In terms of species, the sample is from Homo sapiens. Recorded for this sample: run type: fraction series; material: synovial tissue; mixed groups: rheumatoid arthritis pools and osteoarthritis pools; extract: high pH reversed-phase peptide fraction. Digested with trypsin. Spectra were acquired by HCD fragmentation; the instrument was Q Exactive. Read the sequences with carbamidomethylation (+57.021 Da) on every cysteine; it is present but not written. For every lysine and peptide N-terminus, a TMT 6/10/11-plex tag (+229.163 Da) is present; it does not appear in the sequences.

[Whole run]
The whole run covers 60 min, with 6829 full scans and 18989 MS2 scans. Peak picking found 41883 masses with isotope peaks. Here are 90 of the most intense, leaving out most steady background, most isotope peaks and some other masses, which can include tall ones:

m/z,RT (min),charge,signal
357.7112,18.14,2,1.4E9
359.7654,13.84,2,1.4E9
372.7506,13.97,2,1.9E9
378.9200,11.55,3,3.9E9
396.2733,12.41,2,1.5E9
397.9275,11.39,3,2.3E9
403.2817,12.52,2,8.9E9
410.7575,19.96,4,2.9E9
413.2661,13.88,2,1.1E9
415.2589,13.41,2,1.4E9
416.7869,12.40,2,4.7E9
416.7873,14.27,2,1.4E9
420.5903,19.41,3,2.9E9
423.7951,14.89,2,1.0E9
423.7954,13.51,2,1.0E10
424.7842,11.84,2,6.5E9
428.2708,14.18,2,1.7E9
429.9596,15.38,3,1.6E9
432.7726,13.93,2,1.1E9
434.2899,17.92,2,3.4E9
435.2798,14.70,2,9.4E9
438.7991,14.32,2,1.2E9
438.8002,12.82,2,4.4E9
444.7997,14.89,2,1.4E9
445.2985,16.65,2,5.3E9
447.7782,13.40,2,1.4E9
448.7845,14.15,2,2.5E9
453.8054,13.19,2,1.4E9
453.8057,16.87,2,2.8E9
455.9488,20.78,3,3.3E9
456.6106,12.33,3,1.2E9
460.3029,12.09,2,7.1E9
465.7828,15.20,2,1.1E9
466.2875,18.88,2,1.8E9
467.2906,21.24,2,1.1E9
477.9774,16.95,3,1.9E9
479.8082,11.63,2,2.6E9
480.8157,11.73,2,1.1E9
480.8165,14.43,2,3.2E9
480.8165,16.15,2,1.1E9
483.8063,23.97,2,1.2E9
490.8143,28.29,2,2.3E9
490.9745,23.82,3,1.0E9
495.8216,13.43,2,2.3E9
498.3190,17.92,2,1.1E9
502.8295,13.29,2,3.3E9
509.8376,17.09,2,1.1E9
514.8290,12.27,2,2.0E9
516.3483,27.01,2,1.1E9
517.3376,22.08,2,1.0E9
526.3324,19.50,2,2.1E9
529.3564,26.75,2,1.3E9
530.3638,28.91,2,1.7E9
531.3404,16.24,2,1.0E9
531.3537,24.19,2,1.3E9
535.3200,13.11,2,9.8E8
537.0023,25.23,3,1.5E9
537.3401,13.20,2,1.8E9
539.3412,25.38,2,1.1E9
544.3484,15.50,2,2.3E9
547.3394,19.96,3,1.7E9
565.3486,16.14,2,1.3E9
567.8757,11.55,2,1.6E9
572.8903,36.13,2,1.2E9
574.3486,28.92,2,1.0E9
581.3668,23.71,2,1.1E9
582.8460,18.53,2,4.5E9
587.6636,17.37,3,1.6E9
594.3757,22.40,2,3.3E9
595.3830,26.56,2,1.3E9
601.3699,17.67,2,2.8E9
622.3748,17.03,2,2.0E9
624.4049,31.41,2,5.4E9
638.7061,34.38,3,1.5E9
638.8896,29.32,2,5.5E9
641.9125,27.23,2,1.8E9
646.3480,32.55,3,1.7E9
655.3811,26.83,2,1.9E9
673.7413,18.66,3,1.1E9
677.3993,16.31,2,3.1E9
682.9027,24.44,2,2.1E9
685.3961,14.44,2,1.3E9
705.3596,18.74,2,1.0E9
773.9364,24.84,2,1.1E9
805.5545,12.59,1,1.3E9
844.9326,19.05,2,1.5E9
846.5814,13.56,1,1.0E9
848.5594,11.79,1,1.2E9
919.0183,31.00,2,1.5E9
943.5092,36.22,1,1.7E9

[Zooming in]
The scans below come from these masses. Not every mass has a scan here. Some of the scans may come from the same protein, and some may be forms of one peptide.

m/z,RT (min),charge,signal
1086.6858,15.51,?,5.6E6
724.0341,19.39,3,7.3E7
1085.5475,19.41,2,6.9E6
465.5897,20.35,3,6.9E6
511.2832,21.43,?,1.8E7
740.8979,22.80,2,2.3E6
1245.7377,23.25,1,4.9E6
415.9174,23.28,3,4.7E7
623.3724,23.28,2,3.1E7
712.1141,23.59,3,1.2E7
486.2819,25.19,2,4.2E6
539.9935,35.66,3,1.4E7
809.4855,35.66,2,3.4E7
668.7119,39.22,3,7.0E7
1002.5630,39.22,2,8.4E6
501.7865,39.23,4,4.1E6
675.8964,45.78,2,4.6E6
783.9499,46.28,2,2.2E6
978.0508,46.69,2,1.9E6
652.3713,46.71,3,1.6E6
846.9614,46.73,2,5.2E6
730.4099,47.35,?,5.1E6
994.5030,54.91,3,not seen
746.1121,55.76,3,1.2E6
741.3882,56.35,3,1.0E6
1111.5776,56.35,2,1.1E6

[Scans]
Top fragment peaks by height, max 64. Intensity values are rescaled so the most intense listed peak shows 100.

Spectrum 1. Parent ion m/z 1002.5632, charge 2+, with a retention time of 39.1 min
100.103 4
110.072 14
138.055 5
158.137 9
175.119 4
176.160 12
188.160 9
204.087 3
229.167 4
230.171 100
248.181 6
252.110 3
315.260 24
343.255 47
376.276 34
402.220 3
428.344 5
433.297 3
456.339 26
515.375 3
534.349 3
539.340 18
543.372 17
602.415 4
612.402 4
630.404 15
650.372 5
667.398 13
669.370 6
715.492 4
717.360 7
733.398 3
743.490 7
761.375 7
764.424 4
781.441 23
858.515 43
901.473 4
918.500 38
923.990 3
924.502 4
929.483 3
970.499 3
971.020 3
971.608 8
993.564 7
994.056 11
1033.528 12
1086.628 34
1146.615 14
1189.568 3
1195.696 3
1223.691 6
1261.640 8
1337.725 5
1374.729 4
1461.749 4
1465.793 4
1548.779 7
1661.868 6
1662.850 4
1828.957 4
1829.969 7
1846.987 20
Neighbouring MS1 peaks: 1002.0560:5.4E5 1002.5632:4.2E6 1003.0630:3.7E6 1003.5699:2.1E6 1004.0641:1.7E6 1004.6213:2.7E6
Fragment matches: 110.072 [immonium H], 230.171 [intact tag], 252.110 [int HN], 315.260 [a1], 343.255 [b1], 376.276 [y1], 428.344 [a2], 456.339 [b2], 515.375 [a3], 539.340 [y2], 543.372 [b3], 630.404 [b4], 650.372 [y3-17], 667.398 [y3], 669.370 [b10(2+)], 715.492 [a5], 733.398 [b11(2+)], 743.490 [b5], 764.424 [y4-17], 781.441 [y4], 858.515 [b6], 901.473 [y5-17], 918.500 [y5], 971.608 [b7], 993.564 [parent-18(2+)], 994.056 [parent-17(2+)], 1033.528 [y6], 1086.628 [b8], 1146.615 [y7], 1195.696 [a9], 1223.691 [b9], 1261.640 [y8], 1337.725 [b10], 1374.729 [y9], 1461.749 [y10], 1465.793 [b11], 1548.779 [y11], 1661.868 [y12]
Shortlist:
* LLSSLDIDHNQYK (prob. 0.99)

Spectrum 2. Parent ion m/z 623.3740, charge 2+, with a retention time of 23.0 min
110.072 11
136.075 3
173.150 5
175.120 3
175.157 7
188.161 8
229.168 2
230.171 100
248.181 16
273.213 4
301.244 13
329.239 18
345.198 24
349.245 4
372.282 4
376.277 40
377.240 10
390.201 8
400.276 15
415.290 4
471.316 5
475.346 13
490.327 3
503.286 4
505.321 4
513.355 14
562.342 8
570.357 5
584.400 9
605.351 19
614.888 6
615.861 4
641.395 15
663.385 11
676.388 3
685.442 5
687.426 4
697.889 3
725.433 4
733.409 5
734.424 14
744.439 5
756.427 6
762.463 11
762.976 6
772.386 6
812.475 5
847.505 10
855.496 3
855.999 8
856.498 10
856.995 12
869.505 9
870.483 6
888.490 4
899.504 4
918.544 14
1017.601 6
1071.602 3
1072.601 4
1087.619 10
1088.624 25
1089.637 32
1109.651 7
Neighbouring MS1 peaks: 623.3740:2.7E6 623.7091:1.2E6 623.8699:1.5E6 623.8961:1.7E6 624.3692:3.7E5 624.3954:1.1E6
Fragment matches: 110.072 [immonium H], 230.171 [intact tag], 349.245 [a1], 376.277 [y1], 377.240 [b1], 490.327 [b2], 570.357 [y3], 605.351 [b3], 641.395 [y4], 676.388 [b4], 733.409 [b5], 756.427 [y5], 869.505 [y6]
Shortlist:
* FLDAGHK (prob. 0.99)

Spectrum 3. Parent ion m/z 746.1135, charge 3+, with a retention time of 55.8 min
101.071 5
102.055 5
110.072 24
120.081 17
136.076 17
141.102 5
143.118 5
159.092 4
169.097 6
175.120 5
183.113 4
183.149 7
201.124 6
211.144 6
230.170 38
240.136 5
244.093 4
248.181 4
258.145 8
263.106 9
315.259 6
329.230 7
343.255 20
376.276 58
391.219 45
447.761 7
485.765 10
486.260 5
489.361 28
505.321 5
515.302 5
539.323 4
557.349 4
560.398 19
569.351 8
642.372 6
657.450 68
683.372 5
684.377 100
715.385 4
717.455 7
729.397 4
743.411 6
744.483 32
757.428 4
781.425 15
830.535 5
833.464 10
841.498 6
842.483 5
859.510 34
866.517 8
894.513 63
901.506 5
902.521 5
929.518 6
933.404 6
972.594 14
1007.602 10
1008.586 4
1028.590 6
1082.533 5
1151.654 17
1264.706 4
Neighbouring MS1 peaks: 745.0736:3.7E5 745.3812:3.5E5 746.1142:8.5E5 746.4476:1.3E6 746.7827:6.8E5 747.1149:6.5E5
Fragment matches: 102.055 [immonium E], 141.102 [int PA-28], 169.097 [int PA], 183.113 [int LS-18], 183.149 [int PL-28], 201.124 [int LS], 211.144 [int PL], 230.170 [intact tag], 240.136 [int LSG-18], 258.145 [int LSG], 315.259 [a1], 329.230 [y4(2+)], 343.255 [b1], 376.276 [y1], 489.361 [y2], 560.398 [y3], 569.351 [b3], 657.450 [y4], 684.377 [b4], 744.483 [y5], 781.425 [b5], 841.498 [y6-18], 842.483 [y6-17], 859.510 [y6], 866.517 [a6], 894.513 [b6], 972.594 [y7], 1007.602 [b7], 1151.654 [b9]
Shortlist:
* LPEDPLLSGLLDSPALK (prob. 0.99)

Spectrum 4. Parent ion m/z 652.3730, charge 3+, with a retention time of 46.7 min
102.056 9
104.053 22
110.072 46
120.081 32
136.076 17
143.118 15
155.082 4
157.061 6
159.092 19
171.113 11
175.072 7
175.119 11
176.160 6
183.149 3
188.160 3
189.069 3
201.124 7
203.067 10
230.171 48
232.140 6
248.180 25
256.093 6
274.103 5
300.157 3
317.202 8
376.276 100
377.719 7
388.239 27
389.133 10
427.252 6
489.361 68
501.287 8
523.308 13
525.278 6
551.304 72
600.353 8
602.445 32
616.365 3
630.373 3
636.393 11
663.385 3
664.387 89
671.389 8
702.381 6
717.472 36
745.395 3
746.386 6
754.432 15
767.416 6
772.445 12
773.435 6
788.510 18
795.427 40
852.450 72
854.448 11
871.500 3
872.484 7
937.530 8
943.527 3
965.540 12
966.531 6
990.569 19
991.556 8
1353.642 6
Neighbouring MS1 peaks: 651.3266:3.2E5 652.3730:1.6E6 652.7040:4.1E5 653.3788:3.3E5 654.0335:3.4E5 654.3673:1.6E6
Fragment matches: 104.053 [immonium M], 136.076 [immonium Y], 143.118 [int GL-28], 171.113 [int GL], 175.072 [int N(deam)S-28], 189.069 [int MG], 203.067 [int N(deam)S], 230.171 [intact tag], 256.093 [int N(deam)SA-18], 274.103 [int N(deam)SA], 300.157 [int ADL], 317.202 [b1], 376.276 [y1], 388.239 [b2], 389.133 [int N(deam)SAD], 489.361 [y2], 523.308 [a3], 551.304 [b3], 602.445 [y3], 636.393 [a4], 664.387 [b4], 717.472 [y4], 788.510 [y5], 795.427 [b5], 852.450 [b6], 965.540 [b7], 990.569 [y7]
Shortlist:
* SAYLMGLN(deam)SADLLK (prob. 0.95)

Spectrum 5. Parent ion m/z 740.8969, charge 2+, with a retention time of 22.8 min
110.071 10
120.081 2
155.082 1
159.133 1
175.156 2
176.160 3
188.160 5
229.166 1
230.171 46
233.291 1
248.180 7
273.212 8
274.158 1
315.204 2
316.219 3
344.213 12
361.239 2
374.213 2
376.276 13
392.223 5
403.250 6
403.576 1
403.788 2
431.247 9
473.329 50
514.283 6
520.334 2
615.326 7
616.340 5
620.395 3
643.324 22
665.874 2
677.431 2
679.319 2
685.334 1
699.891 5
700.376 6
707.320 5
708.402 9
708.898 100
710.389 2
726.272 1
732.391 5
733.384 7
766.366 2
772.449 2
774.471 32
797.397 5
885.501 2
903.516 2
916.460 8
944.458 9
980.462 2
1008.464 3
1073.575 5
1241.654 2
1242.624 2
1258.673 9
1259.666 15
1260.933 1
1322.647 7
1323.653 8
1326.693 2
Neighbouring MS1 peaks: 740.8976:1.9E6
Fragment matches: 120.081 [immonium F], 230.171 [intact tag], 316.219 [a1], 344.213 [b1], 376.276 [y1], 403.250 [a2], 431.247 [b2], 473.329 [y2], 514.283 [b3-64], 620.395 [y3], 643.324 [b4-64], 707.320 [b4], 708.898 [parent-64(2+)], 732.391 [parent-17(2+)], 774.471 [y5], 797.397 [b6-64], 885.501 [y6-18], 903.516 [y6], 1008.464 [b7]
Shortlist:
* NSM(ox)EPGFPK (prob. 0.99)

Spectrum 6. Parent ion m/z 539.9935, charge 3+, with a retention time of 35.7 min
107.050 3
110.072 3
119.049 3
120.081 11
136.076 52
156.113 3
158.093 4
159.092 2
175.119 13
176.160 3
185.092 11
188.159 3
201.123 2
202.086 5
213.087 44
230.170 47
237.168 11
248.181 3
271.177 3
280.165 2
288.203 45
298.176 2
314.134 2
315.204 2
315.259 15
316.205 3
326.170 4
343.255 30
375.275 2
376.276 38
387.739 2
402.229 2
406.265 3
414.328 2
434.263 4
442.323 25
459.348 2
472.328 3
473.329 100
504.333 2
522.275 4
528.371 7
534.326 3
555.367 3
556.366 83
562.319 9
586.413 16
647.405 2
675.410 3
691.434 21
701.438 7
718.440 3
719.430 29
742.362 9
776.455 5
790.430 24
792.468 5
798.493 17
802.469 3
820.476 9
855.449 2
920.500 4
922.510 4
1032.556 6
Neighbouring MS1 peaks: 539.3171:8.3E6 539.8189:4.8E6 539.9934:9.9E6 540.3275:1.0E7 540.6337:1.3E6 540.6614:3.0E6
Fragment matches: 136.076 [immonium Y], 185.092 [int PD-28], 213.087 [int PD], 230.170 [intact tag], 237.168 [y2(2+)], 314.134 [int TPD], 315.259 [a1], 326.170 [int PDL], 343.255 [b1], 376.276 [y1], 414.328 [a2], 442.323 [b2], 473.329 [y2], 528.371 [a3], 556.366 [b3], 586.413 [y3], 691.434 [a4], 701.438 [y4], 719.430 [b4], 798.493 [y5], 802.469 [b5-18], 820.476 [b5], 1032.556 [b7]
Shortlist:
* IVNYTPDLPK (prob. 0.99)

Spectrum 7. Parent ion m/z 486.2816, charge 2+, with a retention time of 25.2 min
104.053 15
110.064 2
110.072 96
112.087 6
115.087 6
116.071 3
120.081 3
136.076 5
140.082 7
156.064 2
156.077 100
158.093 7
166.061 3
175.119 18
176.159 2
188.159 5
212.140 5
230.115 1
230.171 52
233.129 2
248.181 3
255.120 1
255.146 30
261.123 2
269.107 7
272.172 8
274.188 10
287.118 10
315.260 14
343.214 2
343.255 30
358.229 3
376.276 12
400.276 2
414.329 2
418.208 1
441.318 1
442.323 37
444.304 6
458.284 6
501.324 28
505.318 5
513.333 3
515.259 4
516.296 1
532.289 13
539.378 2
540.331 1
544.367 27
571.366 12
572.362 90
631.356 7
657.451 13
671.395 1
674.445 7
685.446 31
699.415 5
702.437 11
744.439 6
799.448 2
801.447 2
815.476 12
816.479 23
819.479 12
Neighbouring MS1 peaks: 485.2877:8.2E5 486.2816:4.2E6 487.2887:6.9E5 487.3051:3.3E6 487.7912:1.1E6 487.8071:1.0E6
Fragment matches: 104.053 [immonium M], 110.072 [immonium H], 156.077 [y1], 230.115 [int TGA], 230.171 [intact tag], 269.107 [y2-18], 287.118 [y2], 315.260 [a1], 343.255 [b1], 444.304 [b2], 501.324 [b3], 544.367 [a4], 572.362 [b4], 657.451 [a5], 685.446 [b5]
Shortlist:
* LTGAIMH (prob. 0.98)

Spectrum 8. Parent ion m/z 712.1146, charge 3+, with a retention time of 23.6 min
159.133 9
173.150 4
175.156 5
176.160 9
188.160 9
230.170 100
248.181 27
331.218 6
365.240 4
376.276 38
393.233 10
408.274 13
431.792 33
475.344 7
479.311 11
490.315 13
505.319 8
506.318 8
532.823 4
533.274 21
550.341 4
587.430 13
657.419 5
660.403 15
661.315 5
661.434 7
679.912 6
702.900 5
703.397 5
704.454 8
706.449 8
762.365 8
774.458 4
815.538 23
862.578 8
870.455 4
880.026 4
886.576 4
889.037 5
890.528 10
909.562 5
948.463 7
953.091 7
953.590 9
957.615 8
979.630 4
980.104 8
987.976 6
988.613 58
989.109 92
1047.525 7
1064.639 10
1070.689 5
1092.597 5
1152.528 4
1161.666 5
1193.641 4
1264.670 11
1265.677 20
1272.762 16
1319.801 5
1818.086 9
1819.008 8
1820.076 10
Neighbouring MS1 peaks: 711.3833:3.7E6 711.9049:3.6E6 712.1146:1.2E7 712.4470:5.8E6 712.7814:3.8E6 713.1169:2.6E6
Fragment matches: 230.170 [intact tag], 376.276 [y1], 408.274 [b3(2+)], 431.792 [y3(2+)], 479.311 [b5(2+)], 505.319 [y2], 532.823 [y5(2+)], 587.430 [b1], 660.403 [y8(2+)], 774.458 [y10(2+)], 815.538 [b3], 862.578 [y3], 880.026 [b10(2+)], 886.576 [b4], 957.615 [b5], 1064.639 [y5], 1070.689 [b6], 1272.762 [b8], 1319.801 [y8]
Shortlist:
* KIDAAISDKEK (prob. 0.99)

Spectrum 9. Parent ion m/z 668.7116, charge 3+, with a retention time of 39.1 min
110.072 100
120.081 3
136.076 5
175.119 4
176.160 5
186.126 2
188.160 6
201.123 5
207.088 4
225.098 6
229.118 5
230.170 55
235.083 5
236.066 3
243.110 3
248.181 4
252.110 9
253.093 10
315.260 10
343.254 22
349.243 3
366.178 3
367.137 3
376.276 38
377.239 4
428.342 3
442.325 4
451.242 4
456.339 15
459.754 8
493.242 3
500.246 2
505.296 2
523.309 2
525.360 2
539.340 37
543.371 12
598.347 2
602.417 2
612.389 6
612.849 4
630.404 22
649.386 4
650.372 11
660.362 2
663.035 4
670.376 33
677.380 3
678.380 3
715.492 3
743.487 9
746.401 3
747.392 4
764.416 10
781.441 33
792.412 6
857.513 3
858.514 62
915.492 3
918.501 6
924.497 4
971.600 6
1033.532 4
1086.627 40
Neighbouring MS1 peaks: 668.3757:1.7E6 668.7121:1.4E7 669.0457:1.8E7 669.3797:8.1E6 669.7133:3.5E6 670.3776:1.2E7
The same neutral mass as scan 1, at another charge and at about the same time. Shared peaks include that scan's b6, b7, b8, y1, y2, y4, y5 and y6.
Fragment matches: 110.072 [immonium H], 136.076 [immonium Y], 201.123 [int LS], 225.098 [int DH-28], 229.118 [int LD], 230.170 [intact tag], 243.110 [int NQ], 252.110 [int HN], 253.093 [int DH], 315.260 [a1], 343.254 [b1], 366.178 [int IDH], 367.137 [int DHN], 376.276 [y1], 428.342 [a2], 451.242 [y5-17(2+)], 456.339 [b2], 459.754 [y5(2+)], 525.360 [b3-18], 539.340 [y2], 543.371 [b3], 612.389 [b4-18], 630.404 [b4], 649.386 [y3-18], 650.372 [y3-17], 660.362 [b10-18(2+)], 663.035 [parent-17(3+)], 715.492 [a5], 743.487 [b5], 764.416 [y4-17], 781.441 [y4], 858.514 [b6], 918.501 [y5], 971.600 [b7], 1033.532 [y6], 1086.627 [b8]
Shortlist:
* LLSSLDIDHNQYK (prob. 0.99)

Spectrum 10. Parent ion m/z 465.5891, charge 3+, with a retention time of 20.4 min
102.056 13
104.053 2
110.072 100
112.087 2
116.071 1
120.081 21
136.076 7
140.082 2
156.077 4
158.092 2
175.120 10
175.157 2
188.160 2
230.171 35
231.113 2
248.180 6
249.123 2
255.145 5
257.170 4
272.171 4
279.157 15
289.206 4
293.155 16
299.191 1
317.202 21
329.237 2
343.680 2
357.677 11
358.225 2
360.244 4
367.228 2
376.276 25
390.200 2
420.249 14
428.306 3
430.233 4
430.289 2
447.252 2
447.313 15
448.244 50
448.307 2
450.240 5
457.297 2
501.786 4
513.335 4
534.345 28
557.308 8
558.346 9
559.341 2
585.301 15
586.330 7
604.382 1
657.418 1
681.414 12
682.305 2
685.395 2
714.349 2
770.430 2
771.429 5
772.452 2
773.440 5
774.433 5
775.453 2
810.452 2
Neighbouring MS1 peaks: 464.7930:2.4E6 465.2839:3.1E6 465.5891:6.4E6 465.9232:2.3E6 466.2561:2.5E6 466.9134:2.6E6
Fragment matches: 102.056 [immonium E], 104.053 [immonium M], 110.072 [immonium H], 120.081 [immonium F], 230.171 [intact tag], 289.206 [a1], 293.155 [b3(2+)], 317.202 [b1], 357.677 [b4(2+)], 376.276 [y1], 420.249 [a2], 430.233 [b2-18], 430.289 [y2-17], 447.313 [y2], 448.244 [b2], 534.345 [y3], 557.308 [a3], 585.301 [b3], 681.414 [y4], 714.349 [b4], 810.452 [y5]
Shortlist:
* SMHEFSAK (prob. 0.99)

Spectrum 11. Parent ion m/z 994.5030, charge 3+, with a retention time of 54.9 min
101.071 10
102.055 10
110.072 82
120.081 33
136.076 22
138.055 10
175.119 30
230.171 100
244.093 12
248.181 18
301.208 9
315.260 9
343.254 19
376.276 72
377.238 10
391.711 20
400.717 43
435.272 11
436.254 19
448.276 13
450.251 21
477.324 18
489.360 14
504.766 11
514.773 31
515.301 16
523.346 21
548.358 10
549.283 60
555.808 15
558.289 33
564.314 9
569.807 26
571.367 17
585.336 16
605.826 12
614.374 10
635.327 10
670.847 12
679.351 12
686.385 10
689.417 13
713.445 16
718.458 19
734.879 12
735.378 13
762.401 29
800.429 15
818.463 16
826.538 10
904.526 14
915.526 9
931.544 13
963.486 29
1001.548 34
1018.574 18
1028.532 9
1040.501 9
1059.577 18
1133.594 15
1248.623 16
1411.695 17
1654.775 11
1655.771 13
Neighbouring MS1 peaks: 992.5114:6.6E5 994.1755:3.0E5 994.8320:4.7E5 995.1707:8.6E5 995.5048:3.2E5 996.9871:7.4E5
Fragment matches: 102.055 [immonium E], 110.072 [immonium H], 120.081 [immonium F], 136.076 [immonium Y], 175.119 [y1], 230.171 [intact tag], 244.093 [int NE], 377.238 [b1], 391.711 [b5-18(2+)], 400.717 [b5(2+)], 435.272 [y3], 448.276 [b2], 450.251 [b6(2+)], 514.773 [b7(2+)], 548.358 [y4], 549.283 [b8-18(2+)], 558.289 [b8(2+)], 585.336 [b3], 605.826 [b9-18(2+)], 686.385 [b4], 718.458 [y6], 800.429 [b5], 904.526 [y8], 1001.548 [y9-17], 1018.574 [y9], 1028.532 [b7], 1133.594 [y10], 1248.623 [y11], 1411.695 [y12], 1654.775 [y14], 1655.771 [y14+i]
Shortlist:
* FAHTNVESLVNEYDDNGEGIILFR (prob. 0.99)

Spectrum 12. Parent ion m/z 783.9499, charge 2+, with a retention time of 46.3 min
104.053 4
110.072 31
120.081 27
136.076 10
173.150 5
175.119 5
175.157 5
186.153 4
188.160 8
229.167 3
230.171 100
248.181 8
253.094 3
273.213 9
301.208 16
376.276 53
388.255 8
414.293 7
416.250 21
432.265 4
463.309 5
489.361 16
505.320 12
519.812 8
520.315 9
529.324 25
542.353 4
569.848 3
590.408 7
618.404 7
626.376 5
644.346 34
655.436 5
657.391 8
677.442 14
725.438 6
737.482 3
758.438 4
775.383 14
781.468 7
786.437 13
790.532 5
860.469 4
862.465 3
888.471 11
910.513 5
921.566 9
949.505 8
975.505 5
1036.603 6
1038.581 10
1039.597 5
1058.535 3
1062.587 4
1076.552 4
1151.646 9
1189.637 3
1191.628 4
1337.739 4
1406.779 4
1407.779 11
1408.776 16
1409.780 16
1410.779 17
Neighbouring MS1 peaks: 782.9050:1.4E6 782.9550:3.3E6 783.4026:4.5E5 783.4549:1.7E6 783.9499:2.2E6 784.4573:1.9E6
Fragment matches: 136.076 [immonium Y], 230.171 [intact tag], 376.276 [y1], 388.255 [a1], 416.250 [b1], 505.320 [y2], 618.404 [y3], 657.391 [b3], 758.438 [a4], 781.468 [y4], 786.437 [b4], 910.513 [y5], 949.505 [b5], 1038.581 [y6], 1062.587 [b6], 1151.646 [y7], 1191.628 [b7]
Shortlist:
* WIQEYLEK (prob. 0.99)
Likely also present: ALDDMISTLK, 2+, precursor 782.95. Ions: 414.293 [b2], 489.361 [y2], 590.408 [y3], 644.346 [b4], 677.442 [y4], 775.383 [b5], 888.471 [b6], 921.566 [y6], 975.505 [b7], 1076.552 [b8], 1189.637 [b9]

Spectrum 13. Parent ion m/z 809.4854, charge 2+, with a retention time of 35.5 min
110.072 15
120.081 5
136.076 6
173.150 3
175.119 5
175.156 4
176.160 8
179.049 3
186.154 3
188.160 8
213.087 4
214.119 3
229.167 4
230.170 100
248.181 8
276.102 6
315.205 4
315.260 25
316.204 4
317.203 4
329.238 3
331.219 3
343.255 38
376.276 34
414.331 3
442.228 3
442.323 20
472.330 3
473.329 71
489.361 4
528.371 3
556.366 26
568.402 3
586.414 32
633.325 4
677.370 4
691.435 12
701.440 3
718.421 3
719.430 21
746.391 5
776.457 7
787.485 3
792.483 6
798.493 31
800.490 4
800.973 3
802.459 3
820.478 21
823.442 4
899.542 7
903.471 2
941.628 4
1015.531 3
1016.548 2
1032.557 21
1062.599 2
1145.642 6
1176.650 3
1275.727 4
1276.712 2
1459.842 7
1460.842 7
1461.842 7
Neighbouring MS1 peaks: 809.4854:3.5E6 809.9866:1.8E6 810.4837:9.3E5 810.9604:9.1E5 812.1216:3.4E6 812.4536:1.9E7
The same neutral mass as scan 6, in a different charge state and at about the same time. The peaks in common include scan 6's b4, b5, b7, y1, y2, y3, y4 and y5.
Fragment matches: 136.076 [immonium Y], 213.087 [int PD], 214.119 [int VN], 230.170 [intact tag], 315.260 [a1], 343.255 [b1], 376.276 [y1], 414.331 [a2], 442.323 [b2], 473.329 [y2], 528.371 [a3], 556.366 [b3], 568.402 [y3-18], 586.414 [y3], 691.435 [a4], 701.440 [y4], 719.430 [b4], 792.483 [a5], 798.493 [y5], 800.973 [parent-17(2+)], 820.478 [b5], 899.542 [y6], 1015.531 [b7-17], 1032.557 [b7], 1062.599 [y7], 1145.642 [b8], 1176.650 [y8], 1275.727 [y9]
Shortlist:
* IVNYTPDLPK (prob. 0.99)

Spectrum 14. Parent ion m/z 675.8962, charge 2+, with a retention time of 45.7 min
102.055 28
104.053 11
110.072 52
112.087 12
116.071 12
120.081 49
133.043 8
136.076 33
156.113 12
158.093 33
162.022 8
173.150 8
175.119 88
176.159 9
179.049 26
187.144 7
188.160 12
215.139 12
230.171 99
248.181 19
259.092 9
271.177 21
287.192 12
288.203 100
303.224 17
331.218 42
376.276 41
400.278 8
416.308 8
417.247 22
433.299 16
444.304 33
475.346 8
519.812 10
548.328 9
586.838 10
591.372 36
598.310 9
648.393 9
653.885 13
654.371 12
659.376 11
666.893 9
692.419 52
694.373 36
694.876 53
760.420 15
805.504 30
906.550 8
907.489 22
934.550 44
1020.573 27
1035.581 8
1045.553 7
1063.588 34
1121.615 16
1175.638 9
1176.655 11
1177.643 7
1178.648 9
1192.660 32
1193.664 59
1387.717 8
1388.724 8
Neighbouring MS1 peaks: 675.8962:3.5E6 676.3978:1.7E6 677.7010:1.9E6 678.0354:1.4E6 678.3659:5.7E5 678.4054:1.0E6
Fragment matches: 102.055 [immonium E], 112.087 [immonium R-17], 120.081 [immonium F], 158.093 [y1-17], 175.119 [y1], 187.144 [int TL-28], 215.139 [int TL], 230.171 [intact tag], 259.092 [int EE], 271.177 [y2-17], 288.203 [y2], 303.224 [a1], 331.218 [b1], 416.308 [a2], 417.247 [y3], 444.304 [b2], 591.372 [b3], 659.376 [y5], 666.893 [parent-18(2+)], 692.419 [b4], 760.420 [y6], 805.504 [b5], 906.550 [a6], 907.489 [y7], 934.550 [b6], 1020.573 [y8], 1063.588 [b7]
Shortlist:
* TLFTLEELR (prob. 0.99)

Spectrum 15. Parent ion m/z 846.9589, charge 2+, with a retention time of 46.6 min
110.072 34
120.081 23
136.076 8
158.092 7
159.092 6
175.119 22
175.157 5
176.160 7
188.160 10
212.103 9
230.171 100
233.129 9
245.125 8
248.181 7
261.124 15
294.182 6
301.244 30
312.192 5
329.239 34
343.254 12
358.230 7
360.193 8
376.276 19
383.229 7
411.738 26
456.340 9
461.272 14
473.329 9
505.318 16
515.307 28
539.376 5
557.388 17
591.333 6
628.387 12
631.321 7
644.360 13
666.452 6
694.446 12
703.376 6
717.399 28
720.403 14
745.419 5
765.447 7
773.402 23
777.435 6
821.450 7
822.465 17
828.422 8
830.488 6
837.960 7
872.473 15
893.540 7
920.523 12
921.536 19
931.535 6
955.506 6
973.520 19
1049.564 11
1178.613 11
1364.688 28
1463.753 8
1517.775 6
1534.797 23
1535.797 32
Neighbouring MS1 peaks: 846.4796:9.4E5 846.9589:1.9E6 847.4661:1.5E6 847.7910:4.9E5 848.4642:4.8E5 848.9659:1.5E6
Fragment matches: 120.081 [immonium F], 158.092 [y1-17], 159.092 [immonium W], 175.119 [y1], 230.171 [intact tag], 245.125 [y2-17], 294.182 [int TPL-18], 301.244 [a1], 312.192 [int TPL], 329.239 [b1], 644.360 [b3], 703.376 [y6-17], 720.403 [y6], 773.402 [b4], 821.450 [y7], 837.960 [parent-18(2+)], 872.473 [b5], 920.523 [y8], 955.506 [b6-18], 973.520 [b6], 1049.564 [y9], 1178.613 [y10], 1364.688 [y11]
Shortlist:
* VWEEVTPLTFSR (prob. 0.99)
Likely also present: GIDIHGVPYVINVTLPDEK, 3+, precursor 846.49. Ions: 376.276 [y1], 505.318 [y2], 515.307 [b3], 628.387 [b4], 717.399 [y4], 765.447 [b5], 822.465 [b6], 830.488 [y5], 921.536 [b7], 931.535 [y6]

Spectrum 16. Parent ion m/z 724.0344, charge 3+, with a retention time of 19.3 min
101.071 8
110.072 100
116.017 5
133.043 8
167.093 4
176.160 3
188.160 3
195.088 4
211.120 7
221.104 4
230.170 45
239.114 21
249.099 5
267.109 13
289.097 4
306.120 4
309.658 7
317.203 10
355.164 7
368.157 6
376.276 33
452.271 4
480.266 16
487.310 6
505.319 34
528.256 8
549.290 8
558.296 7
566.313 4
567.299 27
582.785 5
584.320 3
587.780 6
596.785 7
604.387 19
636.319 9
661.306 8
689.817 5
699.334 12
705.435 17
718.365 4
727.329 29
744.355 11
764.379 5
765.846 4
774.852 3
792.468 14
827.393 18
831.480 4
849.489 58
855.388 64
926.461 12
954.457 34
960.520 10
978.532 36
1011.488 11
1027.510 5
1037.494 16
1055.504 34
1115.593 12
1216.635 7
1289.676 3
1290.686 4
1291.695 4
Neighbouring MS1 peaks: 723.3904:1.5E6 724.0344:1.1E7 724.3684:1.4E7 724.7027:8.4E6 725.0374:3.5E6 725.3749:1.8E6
Fragment matches: 101.071 [immonium Q], 110.072 [immonium H], 133.043 [immonium C(cam)], 211.120 [int TH-28], 221.104 [int TH-18], 230.170 [intact tag], 239.114 [int TH], 249.099 [int HE-18], 267.109 [int HE], 289.097 [int CQ], 317.203 [b1], 368.157 [int THE], 376.276 [y1], 452.271 [a2], 480.266 [b2], 487.310 [y2-18], 505.319 [y2], 549.290 [b3-18], 558.296 [y8(2+)], 567.299 [b3], 587.780 [b8-18(2+)], 596.785 [b8(2+)], 604.387 [y3], 661.306 [b9(2+)], 689.817 [b10(2+)], 699.334 [a4], 705.435 [y4], 718.365 [parent-17(3+)], 727.329 [b4], 774.852 [b12-18(2+)], 792.468 [y5], 827.393 [a5], 831.480 [y6-18], 849.489 [y6], 855.388 [b5], 926.461 [a6], 954.457 [b6], 960.520 [y7-18], 978.532 [y7], 1027.510 [a7], 1037.494 [b7-18], 1055.504 [b7], 1115.593 [y8], 1216.635 [y9]
Shortlist:
* SYSCQVTHEGSTVEK (prob. 0.99)

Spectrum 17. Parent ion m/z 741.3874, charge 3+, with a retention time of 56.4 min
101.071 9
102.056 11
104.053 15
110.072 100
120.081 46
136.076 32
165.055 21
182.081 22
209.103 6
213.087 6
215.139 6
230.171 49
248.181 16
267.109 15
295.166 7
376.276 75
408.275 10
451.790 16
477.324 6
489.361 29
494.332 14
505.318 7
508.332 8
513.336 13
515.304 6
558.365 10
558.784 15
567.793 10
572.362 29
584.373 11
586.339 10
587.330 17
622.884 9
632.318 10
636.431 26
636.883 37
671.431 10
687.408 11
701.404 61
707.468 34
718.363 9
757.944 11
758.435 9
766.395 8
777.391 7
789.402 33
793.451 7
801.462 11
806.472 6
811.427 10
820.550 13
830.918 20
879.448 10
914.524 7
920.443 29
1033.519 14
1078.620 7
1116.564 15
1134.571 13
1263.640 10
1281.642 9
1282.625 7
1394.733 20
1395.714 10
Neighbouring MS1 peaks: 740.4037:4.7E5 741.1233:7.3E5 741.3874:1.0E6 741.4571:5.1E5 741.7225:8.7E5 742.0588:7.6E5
Fragment matches: 102.056 [immonium E], 104.053 [immonium M], 110.072 [immonium H], 120.081 [immonium F], 136.076 [immonium Y], 182.081 [y1], 230.171 [intact tag], 295.166 [y2], 587.330 [b3], 718.363 [b4], 766.395 [b11(2+)], 789.402 [b5], 830.918 [b12(2+)], 879.448 [b13(2+)], 920.443 [b6], 1033.519 [b7], 1116.564 [b8-18], 1134.571 [b8], 1263.640 [b9-18], 1281.642 [b9], 1394.733 [b10]
Shortlist:
* IEDMAMLTFLHEPAVLY (prob. 0.99)

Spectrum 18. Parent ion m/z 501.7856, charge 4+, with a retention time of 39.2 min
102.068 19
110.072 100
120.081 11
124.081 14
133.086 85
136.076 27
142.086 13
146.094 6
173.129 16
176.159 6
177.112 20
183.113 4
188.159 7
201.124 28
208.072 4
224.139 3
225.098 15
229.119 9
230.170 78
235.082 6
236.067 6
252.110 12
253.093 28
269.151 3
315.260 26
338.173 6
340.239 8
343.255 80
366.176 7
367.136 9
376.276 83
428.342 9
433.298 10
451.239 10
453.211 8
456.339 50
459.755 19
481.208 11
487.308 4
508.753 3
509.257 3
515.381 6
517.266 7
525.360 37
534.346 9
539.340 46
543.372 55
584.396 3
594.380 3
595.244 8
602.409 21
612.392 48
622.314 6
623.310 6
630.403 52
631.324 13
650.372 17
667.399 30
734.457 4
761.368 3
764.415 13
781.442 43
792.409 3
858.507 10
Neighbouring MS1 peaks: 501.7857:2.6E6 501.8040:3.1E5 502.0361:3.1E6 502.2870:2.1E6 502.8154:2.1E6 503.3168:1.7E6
Same neutral mass as scan 9, at another charge and at about the same time. Recurring here: scan 9's b2, b3, b4, b6, y1, y2, y4 and y5(2+).
Fragment matches: 110.072 [immonium H], 136.076 [immonium Y], 173.129 [int LS-28], 183.113 [int LS-18], 201.124 [int LS], 225.098 [int DH-28], 229.119 [int LD], 230.170 [intact tag], 252.110 [int HN], 253.093 [int DH], 315.260 [a1], 343.255 [b1], 366.176 [int IDH], 367.136 [int DHN], 376.276 [y1], 428.342 [a2], 451.239 [y5-17(2+)], 456.339 [b2], 459.755 [y5(2+)], 481.208 [int DIDH], 508.753 [y6-17(2+)], 509.257 [y6-17(2+)+i], 515.381 [a3], 517.266 [y6(2+)], 525.360 [b3-18], 539.340 [y2], 543.372 [b3], 602.409 [a4], 612.392 [b4-18], 622.314 [y8-18(2+)], 630.403 [b4], 631.324 [y8(2+)], 650.372 [y3-17], 667.399 [y3], 764.415 [y4-17], 781.442 [y4], 858.507 [b6]
Shortlist:
* LLSSLDIDHNQYK (prob. 0.99)

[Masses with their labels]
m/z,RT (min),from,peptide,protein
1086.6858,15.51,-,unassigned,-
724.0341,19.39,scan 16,SYSCQVTHEGSTVEK,IGLC2 (or a close relative)
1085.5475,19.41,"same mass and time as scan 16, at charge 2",SYSCQVTHEGSTVEK,IGLC2 (or a close relative)
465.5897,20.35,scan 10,SMHEFSAK,GPX4
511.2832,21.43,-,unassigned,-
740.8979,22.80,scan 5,NSM(ox)EPGFPK,MMP3
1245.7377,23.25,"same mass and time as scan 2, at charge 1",FLDAGHK,PDIA3
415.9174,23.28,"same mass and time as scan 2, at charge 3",FLDAGHK,PDIA3
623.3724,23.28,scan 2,FLDAGHK,PDIA3
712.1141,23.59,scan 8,KIDAAISDKEK,MMP3
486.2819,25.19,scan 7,LTGAIMH,MYH7 (or a close relative)
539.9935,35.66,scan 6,IVNYTPDLPK,MMP3
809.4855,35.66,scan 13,IVNYTPDLPK,MMP3
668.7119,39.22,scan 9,LLSSLDIDHNQYK,MYH7 (or a close relative)
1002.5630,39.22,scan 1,LLSSLDIDHNQYK,MYH7 (or a close relative)
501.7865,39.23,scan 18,LLSSLDIDHNQYK,MYH7 (or a close relative)
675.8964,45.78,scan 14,TLFTLEELR,MYO1D
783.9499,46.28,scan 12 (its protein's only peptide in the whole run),WIQEYLEK,CXCL12 (rests on one peptide)
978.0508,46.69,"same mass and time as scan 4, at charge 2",SAYLMGLN(deam)SADLLK,MYH7 (or a close relative)
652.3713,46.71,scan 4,SAYLMGLN(deam)SADLLK,MYH7 (or a close relative)
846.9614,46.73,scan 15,VWEEVTPLTFSR,MMP3 (or a close relative)
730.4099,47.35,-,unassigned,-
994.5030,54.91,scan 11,FAHTNVESLVNEYDDNGEGIILFR,PDIA3
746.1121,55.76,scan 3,LPEDPLLSGLLDSPALK,FASN
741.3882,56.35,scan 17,IEDMAMLTFLHEPAVLY,MYH7
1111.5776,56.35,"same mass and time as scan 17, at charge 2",IEDMAMLTFLHEPAVLY,MYH7

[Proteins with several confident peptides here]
- Scans 1, 4, 7, 9, 17 and 18: 4 peptides of Myosin-7 (MYH7, P12883). These scans cover residues 87-103, 352-358, 384-397 and 745-757 of its 1935 residues. 3 of the peptides could also come from a close relative.
- Scans 2 and 11: 2 peptides of Protein disulfide-isomerase A3 (PDIA3, P30101). These scans cover residues 184-207 and 290-296 of its 505 residues.
- Scans 5, 6, 8, 13 and 15: 4 peptides of Stromelysin-1 (MMP3, P08254). These scans cover residues 118-127, 140-151, 387-397 and 416-424 of its 477 residues. 1 of the peptides could also come from a close relative.